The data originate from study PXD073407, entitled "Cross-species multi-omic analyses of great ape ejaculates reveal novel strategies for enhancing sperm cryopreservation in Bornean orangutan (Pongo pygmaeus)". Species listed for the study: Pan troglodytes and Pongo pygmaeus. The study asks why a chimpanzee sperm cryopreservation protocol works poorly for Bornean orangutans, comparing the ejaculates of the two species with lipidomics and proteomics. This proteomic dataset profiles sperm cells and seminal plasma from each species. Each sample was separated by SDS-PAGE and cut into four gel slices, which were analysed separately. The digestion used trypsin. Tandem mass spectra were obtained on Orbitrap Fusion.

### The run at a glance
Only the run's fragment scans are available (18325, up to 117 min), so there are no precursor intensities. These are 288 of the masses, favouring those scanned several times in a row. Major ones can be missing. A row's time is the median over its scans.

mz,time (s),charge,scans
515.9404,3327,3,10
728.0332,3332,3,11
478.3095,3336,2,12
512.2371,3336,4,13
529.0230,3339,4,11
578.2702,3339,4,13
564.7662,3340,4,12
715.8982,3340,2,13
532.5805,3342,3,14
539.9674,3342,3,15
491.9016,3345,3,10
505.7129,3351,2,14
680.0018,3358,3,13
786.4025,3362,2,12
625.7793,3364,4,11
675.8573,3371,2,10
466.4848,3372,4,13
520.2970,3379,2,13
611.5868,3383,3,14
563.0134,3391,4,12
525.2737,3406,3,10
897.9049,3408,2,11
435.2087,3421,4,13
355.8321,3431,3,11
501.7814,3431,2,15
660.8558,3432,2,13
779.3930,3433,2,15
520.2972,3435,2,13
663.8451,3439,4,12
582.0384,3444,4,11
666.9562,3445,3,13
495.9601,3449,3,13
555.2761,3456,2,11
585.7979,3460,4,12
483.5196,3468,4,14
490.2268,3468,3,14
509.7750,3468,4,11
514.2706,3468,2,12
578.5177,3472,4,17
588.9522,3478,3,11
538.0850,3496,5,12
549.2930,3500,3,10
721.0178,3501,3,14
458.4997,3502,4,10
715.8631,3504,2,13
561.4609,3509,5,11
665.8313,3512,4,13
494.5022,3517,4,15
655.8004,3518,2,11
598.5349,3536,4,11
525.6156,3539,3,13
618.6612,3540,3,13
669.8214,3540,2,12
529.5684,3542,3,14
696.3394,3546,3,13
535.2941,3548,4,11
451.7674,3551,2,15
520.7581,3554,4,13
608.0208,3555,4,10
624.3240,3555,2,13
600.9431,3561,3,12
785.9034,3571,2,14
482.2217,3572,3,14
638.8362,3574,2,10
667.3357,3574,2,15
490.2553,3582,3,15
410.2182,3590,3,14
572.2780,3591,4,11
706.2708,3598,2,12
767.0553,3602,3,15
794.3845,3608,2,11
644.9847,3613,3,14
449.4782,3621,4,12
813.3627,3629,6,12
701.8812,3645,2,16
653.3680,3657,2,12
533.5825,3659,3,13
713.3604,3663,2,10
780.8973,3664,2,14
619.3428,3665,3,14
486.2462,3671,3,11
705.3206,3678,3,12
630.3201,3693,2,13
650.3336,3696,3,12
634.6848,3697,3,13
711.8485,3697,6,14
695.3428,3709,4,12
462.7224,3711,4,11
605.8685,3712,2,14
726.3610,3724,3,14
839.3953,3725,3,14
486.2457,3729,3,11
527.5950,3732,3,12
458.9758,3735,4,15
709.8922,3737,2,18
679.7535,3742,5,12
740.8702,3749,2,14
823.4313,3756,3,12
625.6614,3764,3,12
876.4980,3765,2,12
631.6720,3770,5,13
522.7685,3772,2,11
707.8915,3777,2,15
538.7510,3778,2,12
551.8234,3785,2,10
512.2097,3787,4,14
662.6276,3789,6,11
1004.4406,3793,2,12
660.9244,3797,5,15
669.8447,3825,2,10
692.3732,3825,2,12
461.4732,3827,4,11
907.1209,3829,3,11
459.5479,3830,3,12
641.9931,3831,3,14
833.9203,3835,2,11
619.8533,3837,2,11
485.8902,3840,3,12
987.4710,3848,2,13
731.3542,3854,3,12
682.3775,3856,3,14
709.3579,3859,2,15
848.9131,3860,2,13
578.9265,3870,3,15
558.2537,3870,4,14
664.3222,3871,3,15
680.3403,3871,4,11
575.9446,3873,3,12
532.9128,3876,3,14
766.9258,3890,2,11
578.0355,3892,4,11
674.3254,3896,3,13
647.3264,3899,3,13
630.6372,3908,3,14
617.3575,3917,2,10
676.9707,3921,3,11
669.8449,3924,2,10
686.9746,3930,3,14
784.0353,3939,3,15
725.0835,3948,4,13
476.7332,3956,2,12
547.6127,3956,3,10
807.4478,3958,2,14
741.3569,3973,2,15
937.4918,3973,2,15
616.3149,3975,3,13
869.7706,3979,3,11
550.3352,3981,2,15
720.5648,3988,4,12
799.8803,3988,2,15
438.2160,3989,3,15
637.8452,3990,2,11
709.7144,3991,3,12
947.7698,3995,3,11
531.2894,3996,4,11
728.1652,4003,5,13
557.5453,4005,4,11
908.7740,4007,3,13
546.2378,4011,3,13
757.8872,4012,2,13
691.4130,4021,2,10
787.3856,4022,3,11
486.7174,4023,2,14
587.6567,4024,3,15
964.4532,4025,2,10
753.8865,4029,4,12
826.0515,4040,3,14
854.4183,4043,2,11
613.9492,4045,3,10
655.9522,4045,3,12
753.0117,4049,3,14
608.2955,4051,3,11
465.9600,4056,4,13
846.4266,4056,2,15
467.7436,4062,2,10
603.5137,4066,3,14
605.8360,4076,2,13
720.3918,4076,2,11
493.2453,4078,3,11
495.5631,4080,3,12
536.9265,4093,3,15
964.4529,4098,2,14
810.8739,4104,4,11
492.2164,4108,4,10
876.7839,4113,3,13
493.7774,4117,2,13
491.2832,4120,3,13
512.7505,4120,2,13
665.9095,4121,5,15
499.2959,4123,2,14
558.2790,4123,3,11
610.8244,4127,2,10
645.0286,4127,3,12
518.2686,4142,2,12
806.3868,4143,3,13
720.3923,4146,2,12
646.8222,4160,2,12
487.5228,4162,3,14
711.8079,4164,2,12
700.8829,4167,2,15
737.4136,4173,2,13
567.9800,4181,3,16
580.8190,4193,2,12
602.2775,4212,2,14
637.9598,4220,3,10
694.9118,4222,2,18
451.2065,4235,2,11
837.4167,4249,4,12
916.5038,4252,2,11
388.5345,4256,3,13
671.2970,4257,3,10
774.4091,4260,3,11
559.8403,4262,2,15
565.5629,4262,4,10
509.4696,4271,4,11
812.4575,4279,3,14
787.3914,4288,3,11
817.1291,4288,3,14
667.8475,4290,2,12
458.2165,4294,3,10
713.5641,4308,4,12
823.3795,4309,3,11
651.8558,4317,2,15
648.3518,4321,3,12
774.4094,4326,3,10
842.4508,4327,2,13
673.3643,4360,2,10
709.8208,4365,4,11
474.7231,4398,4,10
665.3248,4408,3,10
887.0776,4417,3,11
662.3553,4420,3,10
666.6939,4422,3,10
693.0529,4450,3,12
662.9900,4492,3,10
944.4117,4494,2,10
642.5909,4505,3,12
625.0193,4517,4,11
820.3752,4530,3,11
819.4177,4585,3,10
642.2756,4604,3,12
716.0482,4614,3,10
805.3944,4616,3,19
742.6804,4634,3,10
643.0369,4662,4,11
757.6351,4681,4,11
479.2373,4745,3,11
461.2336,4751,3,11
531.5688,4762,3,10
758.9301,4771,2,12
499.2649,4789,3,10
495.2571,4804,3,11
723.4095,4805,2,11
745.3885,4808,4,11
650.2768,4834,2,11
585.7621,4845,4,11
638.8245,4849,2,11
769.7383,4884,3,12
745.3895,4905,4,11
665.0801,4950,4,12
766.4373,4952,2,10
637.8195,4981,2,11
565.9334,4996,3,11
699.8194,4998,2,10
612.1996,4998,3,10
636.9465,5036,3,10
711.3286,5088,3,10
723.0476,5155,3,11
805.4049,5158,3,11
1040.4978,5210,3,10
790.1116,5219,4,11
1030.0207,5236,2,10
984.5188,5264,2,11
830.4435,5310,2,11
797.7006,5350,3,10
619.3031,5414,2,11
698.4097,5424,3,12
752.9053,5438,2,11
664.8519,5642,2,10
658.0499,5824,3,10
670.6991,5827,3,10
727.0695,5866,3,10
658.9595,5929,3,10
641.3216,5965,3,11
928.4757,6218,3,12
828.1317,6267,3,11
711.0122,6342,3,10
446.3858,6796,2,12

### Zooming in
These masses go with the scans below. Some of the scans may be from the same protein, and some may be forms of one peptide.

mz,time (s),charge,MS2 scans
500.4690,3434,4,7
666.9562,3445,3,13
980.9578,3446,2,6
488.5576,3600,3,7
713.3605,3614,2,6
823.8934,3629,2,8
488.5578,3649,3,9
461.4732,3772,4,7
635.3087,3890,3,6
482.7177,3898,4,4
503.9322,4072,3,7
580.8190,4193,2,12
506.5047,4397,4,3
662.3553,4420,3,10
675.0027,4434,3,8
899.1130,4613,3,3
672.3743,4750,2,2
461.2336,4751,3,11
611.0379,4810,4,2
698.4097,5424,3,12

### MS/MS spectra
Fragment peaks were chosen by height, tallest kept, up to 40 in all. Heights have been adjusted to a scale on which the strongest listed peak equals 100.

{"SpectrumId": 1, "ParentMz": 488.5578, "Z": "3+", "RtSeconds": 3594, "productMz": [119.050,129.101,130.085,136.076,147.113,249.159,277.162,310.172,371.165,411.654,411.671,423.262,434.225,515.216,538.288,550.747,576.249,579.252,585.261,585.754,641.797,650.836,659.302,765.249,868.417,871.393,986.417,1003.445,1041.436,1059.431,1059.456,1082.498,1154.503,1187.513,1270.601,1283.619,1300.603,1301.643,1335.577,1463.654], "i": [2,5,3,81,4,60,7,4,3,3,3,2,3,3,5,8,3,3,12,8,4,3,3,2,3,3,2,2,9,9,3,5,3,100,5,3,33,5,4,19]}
Match: YISPDQLADLYK + a calcium ion in place of two protons (+37.947 Da) (site open)
Match confidence: probable
Ion assignments: {"y(1)-H2O": 129.101, "y(1)-NH3": 130.085, "Imm-Y": 136.076, "y(1)": 147.113, "a(2)": 249.159, "y(2)": 310.172, "y(3)": 423.262, "y(9)^2": 550.747, "y(10)-H2O^2": 585.261, "y(10)-NH3^2": 585.754, "y(11)-H2O^2": 641.797, "y(7)-NH3": 871.393, "y(8)-NH3": 986.417, "y(8)": 1003.445, "b(9)": 1041.436, "y(9)-H2O": 1082.498, "b(10)": 1154.503, "y(10)": 1187.513, "y(11)": 1300.603}

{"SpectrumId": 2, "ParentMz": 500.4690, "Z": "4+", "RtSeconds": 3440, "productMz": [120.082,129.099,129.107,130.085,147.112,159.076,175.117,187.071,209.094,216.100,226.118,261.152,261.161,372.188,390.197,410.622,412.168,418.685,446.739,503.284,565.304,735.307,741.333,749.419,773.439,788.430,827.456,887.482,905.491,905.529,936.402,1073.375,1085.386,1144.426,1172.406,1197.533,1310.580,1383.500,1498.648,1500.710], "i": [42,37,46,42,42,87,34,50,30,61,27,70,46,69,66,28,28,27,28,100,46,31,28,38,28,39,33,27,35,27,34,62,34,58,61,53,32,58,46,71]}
Match: DATNVGDEGGFAPNILENK + a calcium ion in place of two protons (+37.947 Da) (site open)
Match confidence: possible
Ion assignments: {"Imm-F": 120.082, "y(1)-NH3": 130.085, "y(1)": 147.112, "a(2)": 159.076, "b(2)": 187.071, "y(2)": 261.152, "y(3)-H2O": 372.188, "y(3)": 390.197, "y(4)": 503.284, "y(7)": 827.456, "b(12)": 1172.406, "b(14)": 1383.500, "y(14)": 1498.648}

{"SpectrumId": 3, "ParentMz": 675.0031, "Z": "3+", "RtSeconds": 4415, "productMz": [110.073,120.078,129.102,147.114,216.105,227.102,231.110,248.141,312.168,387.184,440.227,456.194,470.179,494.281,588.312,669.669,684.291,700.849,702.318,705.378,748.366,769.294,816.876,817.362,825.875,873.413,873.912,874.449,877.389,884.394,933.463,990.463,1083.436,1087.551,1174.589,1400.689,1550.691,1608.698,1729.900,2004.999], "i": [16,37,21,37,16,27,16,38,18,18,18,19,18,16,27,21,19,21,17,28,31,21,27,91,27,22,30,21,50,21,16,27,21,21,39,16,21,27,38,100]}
Match: unidentified

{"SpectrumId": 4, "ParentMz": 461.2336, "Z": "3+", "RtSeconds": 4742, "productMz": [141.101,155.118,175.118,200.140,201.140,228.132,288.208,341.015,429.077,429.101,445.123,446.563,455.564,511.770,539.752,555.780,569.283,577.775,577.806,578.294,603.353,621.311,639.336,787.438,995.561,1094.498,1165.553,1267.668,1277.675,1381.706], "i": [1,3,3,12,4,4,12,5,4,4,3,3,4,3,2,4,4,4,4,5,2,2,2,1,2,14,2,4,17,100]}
Match: unassigned

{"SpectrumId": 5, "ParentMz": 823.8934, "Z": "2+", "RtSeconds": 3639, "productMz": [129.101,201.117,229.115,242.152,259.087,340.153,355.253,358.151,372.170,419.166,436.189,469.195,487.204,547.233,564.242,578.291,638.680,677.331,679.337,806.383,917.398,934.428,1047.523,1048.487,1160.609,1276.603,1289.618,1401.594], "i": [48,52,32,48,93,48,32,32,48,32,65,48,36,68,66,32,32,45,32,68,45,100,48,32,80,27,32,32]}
Match: EVEELLQEIQC[Carbamidomethyl]EK
Match confidence: confident
Ion assignments: {"y(1)-H2O": 129.101, "b(2)": 229.115, "int. LQ": 242.152, "b(3)-H2O": 340.153, "y(3)-NH3": 419.166, "y(3)": 436.189, "b(4)-H2O": 469.195, "b(4)": 487.204, "y(4)": 564.242, "y(5)": 677.331, "y(6)": 806.383, "y(7)-NH3": 917.398, "y(7)": 934.428, "y(8)": 1047.523, "y(9)": 1160.609, "y(10)": 1289.618}

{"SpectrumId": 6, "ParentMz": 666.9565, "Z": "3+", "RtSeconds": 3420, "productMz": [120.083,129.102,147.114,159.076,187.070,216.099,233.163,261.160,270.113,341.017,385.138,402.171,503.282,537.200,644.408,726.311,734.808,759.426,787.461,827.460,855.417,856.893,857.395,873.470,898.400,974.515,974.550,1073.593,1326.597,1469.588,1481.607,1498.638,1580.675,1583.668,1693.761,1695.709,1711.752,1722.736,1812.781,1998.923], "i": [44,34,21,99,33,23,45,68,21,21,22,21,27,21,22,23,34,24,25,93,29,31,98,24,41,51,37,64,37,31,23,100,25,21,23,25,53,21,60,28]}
Match: DATNVGDEGGFAPNILENK with a calcium ion in place of two protons (+37.947 Da) (unlocalised)
Match confidence: possible
Ion assignments: {"Imm-F": 120.083, "y(1)-H2O": 129.102, "y(1)": 147.114, "a(2)": 159.076, "b(2)": 187.070, "int. TN": 216.099, "y(2)": 261.160, "b(3)-H2O": 270.113, "b(4)-NH3": 385.138, "y(4)": 503.282, "y(7)": 827.460, "y(17)-NH3^2": 898.400, "y(12)": 1326.597, "y(14)-NH3": 1481.607, "y(14)": 1498.638, "y(15)-NH3": 1580.675, "y(16)-H2O": 1693.761, "y(16)": 1711.752, "y(17)": 1812.781}

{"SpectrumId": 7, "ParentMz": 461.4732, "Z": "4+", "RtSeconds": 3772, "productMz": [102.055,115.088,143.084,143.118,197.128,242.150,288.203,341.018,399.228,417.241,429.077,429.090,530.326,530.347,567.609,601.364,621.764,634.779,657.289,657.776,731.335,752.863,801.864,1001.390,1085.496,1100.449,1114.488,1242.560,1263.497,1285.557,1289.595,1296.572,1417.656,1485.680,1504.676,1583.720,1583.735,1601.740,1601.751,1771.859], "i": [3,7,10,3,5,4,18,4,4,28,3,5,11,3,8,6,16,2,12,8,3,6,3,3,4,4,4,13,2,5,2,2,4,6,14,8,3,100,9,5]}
Match: AAVPSGASTGIYEALELR and a calcium ion in place of two protons (+37.947 Da), position not fixed by the fragments
Match confidence: probable
Ion assignments: {"Imm-E": 102.055, "a(2)": 115.088, "b(2)": 143.084, "b(3)": 242.150, "y(2)": 288.203, "y(3)-H2O": 399.228, "y(3)": 417.241, "y(4)": 530.326, "y(5)": 601.364, "y(14)^2": 752.863, "y(11)": 1289.595, "y(13)": 1417.656, "y(14)": 1504.676, "y(15)-H2O": 1583.735, "y(15)": 1601.751, "y(17)": 1771.859}

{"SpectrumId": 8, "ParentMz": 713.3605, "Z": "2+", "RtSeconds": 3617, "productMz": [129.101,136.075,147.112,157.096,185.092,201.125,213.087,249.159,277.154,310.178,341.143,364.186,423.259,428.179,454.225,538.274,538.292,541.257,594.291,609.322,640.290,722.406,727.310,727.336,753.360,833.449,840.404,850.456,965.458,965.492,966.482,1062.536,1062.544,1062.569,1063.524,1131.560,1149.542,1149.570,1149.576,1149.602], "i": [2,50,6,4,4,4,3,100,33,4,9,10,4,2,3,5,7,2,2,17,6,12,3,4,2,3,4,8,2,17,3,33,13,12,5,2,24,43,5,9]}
Relative to scan 1, this peptide measures about 37.95 Da lighter. The peaks in common include scan 1's y(1), y(2) and y(3). Shifted by that mass: that scan's y(8) to 965.492, y(10) to 1149.576.
Match: YISPDQLADLYK
Match confidence: confident
Ion assignments: {"y(1)-H2O": 129.101, "Imm-Y": 136.075, "y(1)": 147.112, "int. SP-CO": 157.096, "int. SP": 185.092, "int. PD": 213.087, "a(2)": 249.159, "b(2)": 277.154, "y(2)": 310.178, "int. PDQ": 341.143, "b(3)": 364.186, "y(3)": 423.259, "int. SPDQ": 428.179, "y(5)": 609.322, "int. PDQLAD": 640.290, "y(6)": 722.406, "y(8)": 965.492, "y(9)": 1062.544, "y(10)-H2O": 1131.560, "y(10)": 1149.576}

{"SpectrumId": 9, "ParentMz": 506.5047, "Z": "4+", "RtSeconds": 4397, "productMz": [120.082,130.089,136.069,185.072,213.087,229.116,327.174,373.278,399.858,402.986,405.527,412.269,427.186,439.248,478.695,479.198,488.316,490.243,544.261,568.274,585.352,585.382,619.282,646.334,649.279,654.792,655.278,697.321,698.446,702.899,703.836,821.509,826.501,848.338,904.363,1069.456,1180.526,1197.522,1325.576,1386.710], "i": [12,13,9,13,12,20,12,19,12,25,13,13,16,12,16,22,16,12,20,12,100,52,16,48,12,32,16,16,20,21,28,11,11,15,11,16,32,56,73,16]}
Match: QFQSQLADLQQLPDILK plus a calcium ion in place of two protons (+37.947 Da), site not determined
Match confidence: probable
Ion assignments: {"Imm-F": 120.082, "y(1)-NH3": 130.089, "int. PD": 213.087, "int. DI": 229.116, "y(3)": 373.278, "y(4)": 488.316, "y(5)": 585.352, "b(5)": 619.282, "y(11)^2": 646.334, "y(6)": 698.446, "y(7)": 826.501, "b(9)": 1069.456, "b(10)": 1197.522, "b(11)": 1325.576, "y(12)-H2O": 1386.710}

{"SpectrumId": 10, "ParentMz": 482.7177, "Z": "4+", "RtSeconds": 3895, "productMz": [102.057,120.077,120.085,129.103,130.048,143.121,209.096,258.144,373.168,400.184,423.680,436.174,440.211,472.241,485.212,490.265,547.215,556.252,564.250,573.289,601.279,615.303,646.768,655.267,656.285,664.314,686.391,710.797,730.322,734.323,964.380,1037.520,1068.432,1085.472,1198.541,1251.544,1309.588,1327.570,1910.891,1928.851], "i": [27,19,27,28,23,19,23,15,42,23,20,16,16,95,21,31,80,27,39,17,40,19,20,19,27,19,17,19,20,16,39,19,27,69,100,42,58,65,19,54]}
Match: DKEVEELLQEIQC[Carbamidomethyl]EK with a potassium ion in place of a proton (+37.956 Da) (unlocalised)
Match confidence: probable
Ion assignments: {"y(1)-H2O": 129.103, "y(2)-H2O": 258.144, "b(3)": 373.168, "b(4)": 472.241, "y(4)-NH3": 547.215, "y(4)": 564.250, "a(5)": 573.289, "b(5)": 601.279, "y(10)^2": 664.314, "b(6)": 730.322, "y(8)-NH3": 1068.432, "y(8)": 1085.472, "y(9)": 1198.541, "b(10)": 1251.544, "y(10)-H2O": 1309.588, "y(10)": 1327.570}

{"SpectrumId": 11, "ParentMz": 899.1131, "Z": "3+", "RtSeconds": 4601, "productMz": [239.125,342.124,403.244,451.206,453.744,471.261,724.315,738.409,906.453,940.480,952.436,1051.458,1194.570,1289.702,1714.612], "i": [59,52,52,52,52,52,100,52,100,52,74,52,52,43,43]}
Match: HTPELSQLVVNAGGVAAVIDC[Carbamidomethyl]IGSC[Carbamidomethyl]K
Match confidence: possible
Ion assignments: {"y(4)": 451.206, "b(8)^2": 453.744, "y(6)": 724.315, "y(8)": 952.436, "b(12)": 1289.702}

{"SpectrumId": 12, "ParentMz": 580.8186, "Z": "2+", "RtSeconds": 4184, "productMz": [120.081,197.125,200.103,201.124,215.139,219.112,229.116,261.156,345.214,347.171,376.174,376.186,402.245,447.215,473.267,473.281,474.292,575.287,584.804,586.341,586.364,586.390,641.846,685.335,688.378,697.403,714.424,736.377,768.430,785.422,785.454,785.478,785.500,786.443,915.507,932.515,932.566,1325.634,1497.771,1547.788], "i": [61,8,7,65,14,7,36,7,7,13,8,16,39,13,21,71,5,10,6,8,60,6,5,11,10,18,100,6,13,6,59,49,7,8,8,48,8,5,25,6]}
Match: DLFAQIAGAVR
Match confidence: confident
Ion assignments: {"Imm-F": 120.081, "int. AQ": 200.103, "a(2)": 201.124, "int. FA": 219.112, "b(2)": 229.116, "int. FAQ": 347.171, "b(3)": 376.186, "y(4)": 402.245, "b(4)": 447.215, "y(5)": 473.281, "b(5)": 575.287, "y(6)": 586.364, "b(6)": 688.378, "y(7)-NH3": 697.403, "y(7)": 714.424, "y(8)-NH3": 768.430, "y(8)": 785.454, "y(9)-NH3": 915.507, "y(9)": 932.515}

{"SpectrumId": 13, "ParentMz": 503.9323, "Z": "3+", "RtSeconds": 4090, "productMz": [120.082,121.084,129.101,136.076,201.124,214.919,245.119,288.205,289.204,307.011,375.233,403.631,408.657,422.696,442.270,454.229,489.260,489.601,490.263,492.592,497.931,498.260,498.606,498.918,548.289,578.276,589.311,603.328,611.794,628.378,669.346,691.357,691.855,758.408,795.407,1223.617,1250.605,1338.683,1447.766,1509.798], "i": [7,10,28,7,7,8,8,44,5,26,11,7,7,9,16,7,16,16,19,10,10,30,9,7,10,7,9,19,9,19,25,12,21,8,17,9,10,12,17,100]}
Match: KNIDLTAIISDLR plus a calcium ion in place of two protons (+37.947 Da), site not determined
Match confidence: unlikely
Ion assignments: {"y(2)": 288.205, "b(8)^2": 454.229, "y(4)": 490.263, "precursor-H2O^3": 497.931, "precursor-NH3^3": 498.260, "b(11)^2": 611.794, "y(12)^2": 691.357, "precursor": 1509.798}

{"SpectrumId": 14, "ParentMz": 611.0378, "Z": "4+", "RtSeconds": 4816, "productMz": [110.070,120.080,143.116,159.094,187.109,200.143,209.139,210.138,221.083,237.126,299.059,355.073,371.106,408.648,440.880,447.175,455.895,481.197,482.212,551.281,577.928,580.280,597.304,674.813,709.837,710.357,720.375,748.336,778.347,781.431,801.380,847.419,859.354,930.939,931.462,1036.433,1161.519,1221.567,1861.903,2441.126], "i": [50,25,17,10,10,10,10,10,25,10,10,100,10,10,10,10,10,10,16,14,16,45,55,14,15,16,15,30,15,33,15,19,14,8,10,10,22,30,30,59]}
Match: unassigned

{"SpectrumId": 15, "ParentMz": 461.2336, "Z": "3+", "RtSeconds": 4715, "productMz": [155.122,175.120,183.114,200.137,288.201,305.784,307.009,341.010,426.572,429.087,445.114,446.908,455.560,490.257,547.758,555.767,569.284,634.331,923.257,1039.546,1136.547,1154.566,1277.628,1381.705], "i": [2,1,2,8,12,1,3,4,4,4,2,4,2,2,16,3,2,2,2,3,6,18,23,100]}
Match: NIDLTAIISDLR with a calcium ion in place of two protons (+37.947 Da) (unlocalised)
Match confidence: possible
Ion assignments: {"y(1)": 175.120, "a(2)": 200.137, "y(2)": 288.201, "precursor-NH3^3": 455.560, "y(10)-NH3^2": 569.284, "y(11)^2": 634.331, "y(9)": 1039.546, "y(10)-H2O": 1136.547, "y(10)": 1154.566, "precursor": 1381.705}

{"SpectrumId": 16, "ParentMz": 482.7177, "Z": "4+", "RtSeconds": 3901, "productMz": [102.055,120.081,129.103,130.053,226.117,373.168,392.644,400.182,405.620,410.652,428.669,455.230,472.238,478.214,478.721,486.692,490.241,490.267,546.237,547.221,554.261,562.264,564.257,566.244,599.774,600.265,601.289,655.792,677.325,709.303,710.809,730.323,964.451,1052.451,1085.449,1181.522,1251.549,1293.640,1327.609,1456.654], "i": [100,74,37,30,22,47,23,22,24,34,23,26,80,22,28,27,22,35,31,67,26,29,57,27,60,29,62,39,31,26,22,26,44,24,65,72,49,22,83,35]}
Same precursor as scan 10 and at about the same time. Shared peaks include that scan's b(3), b(4), b(5), b(6), b(10) and y(8).
Match: DKEVEELLQEIQC[Carbamidomethyl]EK plus a potassium ion in place of a proton (+37.956 Da), site not determined
Match confidence: probable
Ion assignments: {"Imm-E": 102.055, "y(1)-H2O": 129.103, "b(2)-H2O": 226.117, "b(3)": 373.168, "b(4)": 472.238, "precursor-H2O^4": 478.214, "y(7)^2": 486.692, "y(4)-H2O": 546.237, "y(4)-NH3": 547.221, "y(9)^2": 599.774, "b(5)": 601.289, "y(10)-NH3^2": 655.792, "y(5)": 677.325, "b(6)": 730.323, "y(8)": 1085.449, "y(9)-NH3": 1181.522, "b(10)": 1251.549, "y(10)": 1327.609, "y(11)": 1456.654}

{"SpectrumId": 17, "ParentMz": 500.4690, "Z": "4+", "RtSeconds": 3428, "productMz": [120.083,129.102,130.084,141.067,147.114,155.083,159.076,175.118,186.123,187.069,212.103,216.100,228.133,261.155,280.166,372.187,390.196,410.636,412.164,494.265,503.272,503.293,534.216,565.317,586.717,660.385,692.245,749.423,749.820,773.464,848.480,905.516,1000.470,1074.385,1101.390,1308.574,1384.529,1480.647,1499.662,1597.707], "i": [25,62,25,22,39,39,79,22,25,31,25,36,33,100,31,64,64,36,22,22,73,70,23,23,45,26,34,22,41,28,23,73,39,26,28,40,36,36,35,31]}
Match: DATNVGDEGGFAPNILENK and a calcium ion in place of two protons (+37.947 Da), position not fixed by the fragments
Match confidence: possible
Ion assignments: {"Imm-F": 120.083, "y(1)-H2O": 129.102, "y(1)-NH3": 130.084, "y(1)": 147.114, "a(2)": 159.076, "b(2)": 187.069, "y(2)": 261.155, "y(3)-H2O": 372.187, "y(3)": 390.196, "y(4)": 503.272, "y(14)^2": 749.820, "b(11)": 1101.390, "y(12)-H2O": 1308.574, "y(14)-H2O": 1480.647, "y(15)": 1597.707}

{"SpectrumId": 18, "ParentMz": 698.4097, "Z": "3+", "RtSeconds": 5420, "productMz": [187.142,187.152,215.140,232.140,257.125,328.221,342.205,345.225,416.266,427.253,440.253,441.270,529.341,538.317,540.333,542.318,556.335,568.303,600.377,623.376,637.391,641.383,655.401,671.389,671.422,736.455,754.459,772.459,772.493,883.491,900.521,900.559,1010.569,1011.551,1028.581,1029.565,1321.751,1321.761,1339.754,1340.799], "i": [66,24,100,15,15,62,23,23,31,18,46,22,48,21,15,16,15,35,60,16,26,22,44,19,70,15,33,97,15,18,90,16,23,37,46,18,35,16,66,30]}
Match: TLLLDVVPTIQQTAALALGR
Match confidence: confident
Ion assignments: {"a(2)": 187.142, "b(2)": 215.140, "y(2)": 232.140, "int. QQ": 257.125, "b(3)": 328.221, "y(3)": 345.225, "y(4)": 416.266, "int. LDVV": 427.253, "int. LLDV": 441.270, "y(5)": 529.341, "b(5)-H2O": 538.317, "b(5)": 556.335, "int. PTIQQ": 568.303, "y(6)": 600.377, "b(6)-H2O": 637.391, "b(6)": 655.401, "y(7)": 671.422, "b(7)-H2O": 736.455, "b(7)": 754.459, "y(8)": 772.459, "y(9)-NH3": 883.491, "y(9)": 900.521, "y(10)-H2O": 1010.569, "y(10)-NH3": 1011.551, "y(10)": 1028.581, "b(12)": 1321.761, "y(13)": 1339.754}

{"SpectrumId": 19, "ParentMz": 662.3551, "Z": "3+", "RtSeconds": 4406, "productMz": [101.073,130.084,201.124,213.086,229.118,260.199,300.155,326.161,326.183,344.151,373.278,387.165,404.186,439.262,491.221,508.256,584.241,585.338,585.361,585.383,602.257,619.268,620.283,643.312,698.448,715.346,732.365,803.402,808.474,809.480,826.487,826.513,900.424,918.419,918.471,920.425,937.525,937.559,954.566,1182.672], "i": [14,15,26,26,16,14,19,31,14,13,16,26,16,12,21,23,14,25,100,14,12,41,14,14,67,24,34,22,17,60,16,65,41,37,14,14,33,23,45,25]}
Compared with scan 9, this peptide measures about 37.95 Da lighter. The peaks in common include scan 9's y(3), y(5), y(6) and y(7).
Match: QFQSQLADLQQLPDILK
Match confidence: confident
Ion assignments: {"int. DL-CO": 201.124, "int. PD": 213.086, "int. DL": 229.118, "y(2)": 260.199, "int. LAD": 300.155, "y(3)": 373.278, "b(3)-NH3": 387.165, "b(3)": 404.186, "b(4)": 491.221, "y(5)": 585.361, "b(5)-NH3": 602.257, "y(6)": 698.448, "b(6)-NH3": 715.346, "b(6)": 732.365, "b(7)": 803.402, "y(7)-NH3": 809.480, "y(7)": 826.513, "b(8)-H2O": 900.424, "b(8)": 918.419, "y(8)-NH3": 937.525, "y(8)": 954.566, "y(10)": 1182.672}

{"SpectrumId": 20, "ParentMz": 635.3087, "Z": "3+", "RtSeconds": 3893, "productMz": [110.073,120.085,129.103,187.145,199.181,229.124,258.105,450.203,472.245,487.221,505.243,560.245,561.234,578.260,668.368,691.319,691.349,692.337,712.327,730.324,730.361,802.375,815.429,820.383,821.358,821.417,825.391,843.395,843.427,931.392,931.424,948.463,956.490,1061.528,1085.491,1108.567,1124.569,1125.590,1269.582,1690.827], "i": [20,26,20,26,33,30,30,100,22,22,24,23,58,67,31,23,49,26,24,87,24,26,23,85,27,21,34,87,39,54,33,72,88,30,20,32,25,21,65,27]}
Compared with scan 10, this peptide measures about 23.94 Da lighter. Shared peaks include scan 10's b(4) and b(6). Moved by the same mass: scan 10's y(8) to 1061.528.
Match: DKEVEELLQEIQC[Propionamide]EK
Match confidence: likely
Ion assignments: {"y(1)-H2O": 129.103, "y(3)": 450.203, "b(4)": 472.245, "y(4)-H2O": 560.245, "y(4)-NH3": 561.234, "y(4)": 578.260, "y(5)": 691.349, "b(6)-H2O": 712.327, "b(6)": 730.324, "y(6)-H2O": 802.375, "y(6)": 820.383, "b(7)-H2O": 825.391, "b(7)": 843.395, "y(7)-NH3": 931.424, "y(7)": 948.463, "b(8)": 956.490, "y(8)": 1061.528}

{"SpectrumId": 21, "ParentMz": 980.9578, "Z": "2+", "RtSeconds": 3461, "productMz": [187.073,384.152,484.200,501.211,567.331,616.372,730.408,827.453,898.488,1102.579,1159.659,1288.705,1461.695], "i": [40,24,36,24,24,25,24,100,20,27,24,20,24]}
Match: DATNVGDEGGFAPNILENK
Match confidence: probable
Ion assignments: {"b(2)": 187.073, "b(4)-H2O": 384.152, "b(5)-NH3": 484.200, "y(5)": 616.372, "y(6)": 730.408, "y(7)": 827.453, "y(8)": 898.488, "y(10)": 1102.579}

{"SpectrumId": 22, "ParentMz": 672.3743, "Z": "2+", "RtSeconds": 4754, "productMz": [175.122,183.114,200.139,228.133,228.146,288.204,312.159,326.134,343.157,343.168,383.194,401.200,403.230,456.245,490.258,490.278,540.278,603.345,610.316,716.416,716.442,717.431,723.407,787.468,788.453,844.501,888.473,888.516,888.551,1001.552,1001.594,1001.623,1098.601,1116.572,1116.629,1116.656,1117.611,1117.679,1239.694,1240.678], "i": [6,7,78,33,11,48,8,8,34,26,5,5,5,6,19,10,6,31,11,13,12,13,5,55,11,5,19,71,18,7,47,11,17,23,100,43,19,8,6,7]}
Match: NIDLTAIISDLR
Match confidence: confident
Ion assignments: {"y(1)": 175.122, "a(2)": 200.139, "b(2)": 228.133, "y(2)": 288.204, "b(3)-NH3": 326.134, "b(3)": 343.157, "int. DLTA": 401.200, "y(3)": 403.230, "b(4)": 456.245, "y(4)": 490.258, "y(5)": 603.345, "b(6)-H2O": 610.316, "y(6)": 716.442, "b(7)-H2O": 723.407, "y(7)": 787.468, "y(8)": 888.516, "y(9)": 1001.594, "y(10)-H2O": 1098.601, "y(10)": 1116.629}

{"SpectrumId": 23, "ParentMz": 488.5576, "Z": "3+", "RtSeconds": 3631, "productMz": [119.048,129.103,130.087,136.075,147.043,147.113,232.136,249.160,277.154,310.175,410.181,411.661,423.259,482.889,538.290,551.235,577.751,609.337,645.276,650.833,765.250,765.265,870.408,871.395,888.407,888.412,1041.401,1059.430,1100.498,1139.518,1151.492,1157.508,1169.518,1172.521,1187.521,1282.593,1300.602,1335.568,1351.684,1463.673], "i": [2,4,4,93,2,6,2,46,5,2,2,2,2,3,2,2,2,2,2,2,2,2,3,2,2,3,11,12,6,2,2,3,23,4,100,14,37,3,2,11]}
Same precursor as scan 1. A modification may sit on another residue here, which would move the fragments between the two sites. Shared peaks include scan 1's y(1), y(2), y(3), y(10) and y(11).
Match: YISPDQLADLYK with a calcium ion in place of two protons (+37.947 Da) (unlocalised)
Match confidence: probable
Ion assignments: {"y(1)-H2O": 129.103, "y(1)-NH3": 130.087, "Imm-Y": 136.075, "y(1)": 147.113, "a(2)": 249.160, "b(2)": 277.154, "y(2)": 310.175, "y(3)": 423.259, "precursor-NH3^3": 482.889, "y(4)": 538.290, "b(9)": 1041.401, "y(9)": 1100.498, "y(10)-H2O": 1169.518, "y(10)": 1187.521, "y(11)-H2O": 1282.593, "y(11)": 1300.602, "precursor": 1463.673}

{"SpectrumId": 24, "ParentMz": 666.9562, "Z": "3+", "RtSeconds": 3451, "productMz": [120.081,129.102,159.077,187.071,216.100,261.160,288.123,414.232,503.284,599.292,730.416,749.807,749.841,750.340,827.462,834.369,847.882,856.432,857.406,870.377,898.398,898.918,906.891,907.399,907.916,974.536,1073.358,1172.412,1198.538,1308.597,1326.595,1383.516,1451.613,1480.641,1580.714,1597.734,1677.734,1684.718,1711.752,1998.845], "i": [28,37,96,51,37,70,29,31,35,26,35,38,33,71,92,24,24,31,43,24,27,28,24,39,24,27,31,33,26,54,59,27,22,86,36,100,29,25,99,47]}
Match: no peptide assigned

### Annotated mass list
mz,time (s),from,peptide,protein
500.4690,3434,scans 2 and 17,"DATNVGDEGGFAPNILENK, carrying a calcium ion in place of two protons (+37.947 Da) at an undetermined site (only a guess)","ENO1, if the peptide is right"
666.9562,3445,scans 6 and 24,DATNVGDEGGFAPNILENK + a calcium ion in place of two protons (+37.947 Da) (site open) (only a guess),"ENO1, if the peptide is right"
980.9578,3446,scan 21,DATNVGDEGGFAPNILENK,ENO1
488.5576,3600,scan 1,YISPDQLADLYK with a calcium ion in place of two protons (+37.947 Da); the site is not settled,ENO1
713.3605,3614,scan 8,YISPDQLADLYK,ENO1
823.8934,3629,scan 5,EVEELLQEIQC[Carbamidomethyl]EK,Outer dense fiber protein 2 (G2HJV1)
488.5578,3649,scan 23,YISPDQLADLYK with a calcium ion in place of two protons (+37.947 Da); the site is not settled,ENO1
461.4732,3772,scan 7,AAVPSGASTGIYEALELR with a calcium ion in place of two protons (+37.947 Da); the site is not settled,ENO1
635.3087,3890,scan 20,DKEVEELLQEIQC[Propionamide]EK (uncertain),"Outer dense fiber protein 2 (G2HJV1), if the peptide is right"
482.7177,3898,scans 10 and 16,"DKEVEELLQEIQC[Carbamidomethyl]EK plus a potassium ion in place of a proton (+37.956 Da), site not determined",Outer dense fiber protein 2 (G2HJV1)
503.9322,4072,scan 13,KNIDLTAIISDLR with a calcium ion in place of two protons (+37.947 Da); the site is not settled (only a guess),"Outer dense fiber protein 2 (G2HJV1), if the peptide is right"
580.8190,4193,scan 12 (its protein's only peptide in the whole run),DLFAQIAGAVR,Testis-specific serine/threonine-protein kinase 6 (A0A6D2WYI1) (rests on one peptide)
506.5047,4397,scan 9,QFQSQLADLQQLPDILK + a calcium ion in place of two protons (+37.947 Da) (site open),Outer dense fiber protein 2 (G2HJV1)
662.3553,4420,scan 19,QFQSQLADLQQLPDILK,Outer dense fiber protein 2 (G2HJV1)
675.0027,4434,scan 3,unassigned,-
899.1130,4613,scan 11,HTPELSQLVVNAGGVAAVIDC[Carbamidomethyl]IGSC[Carbamidomethyl]K (uncertain),"Sperm-associated antigen 6 (G2HJB0), if the peptide is right"
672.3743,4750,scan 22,NIDLTAIISDLR,Outer dense fiber protein 2 (G2HJV1)
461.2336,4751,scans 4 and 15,NIDLTAIISDLR with a calcium ion in place of two protons (+37.947 Da); the site is not settled (only a guess),"Outer dense fiber protein 2 (G2HJV1), if the peptide is right"
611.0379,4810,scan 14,unassigned,-
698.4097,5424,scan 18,TLLLDVVPTIQQTAALALGR,Sperm-associated antigen 6 (G2HJB0)

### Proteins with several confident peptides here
- Scans 1, 7, 8, 21 and 23: 3 peptides of phosphopyruvate hydratase (ENO1, G2HFA5). These scans cover residues 33-50, 203-221 and 270-281 of its 434 residues. Scans 2, 6 and 17 may belong here too.
- Scans 5, 9, 10, 16, 19 and 22: 4 peptides of Outer dense fiber protein 2 (G2HJV1). These scans cover residues 296-310, 569-585 and 605-616 of its 638 residues. Scans 13, 15 and 20 may belong here too.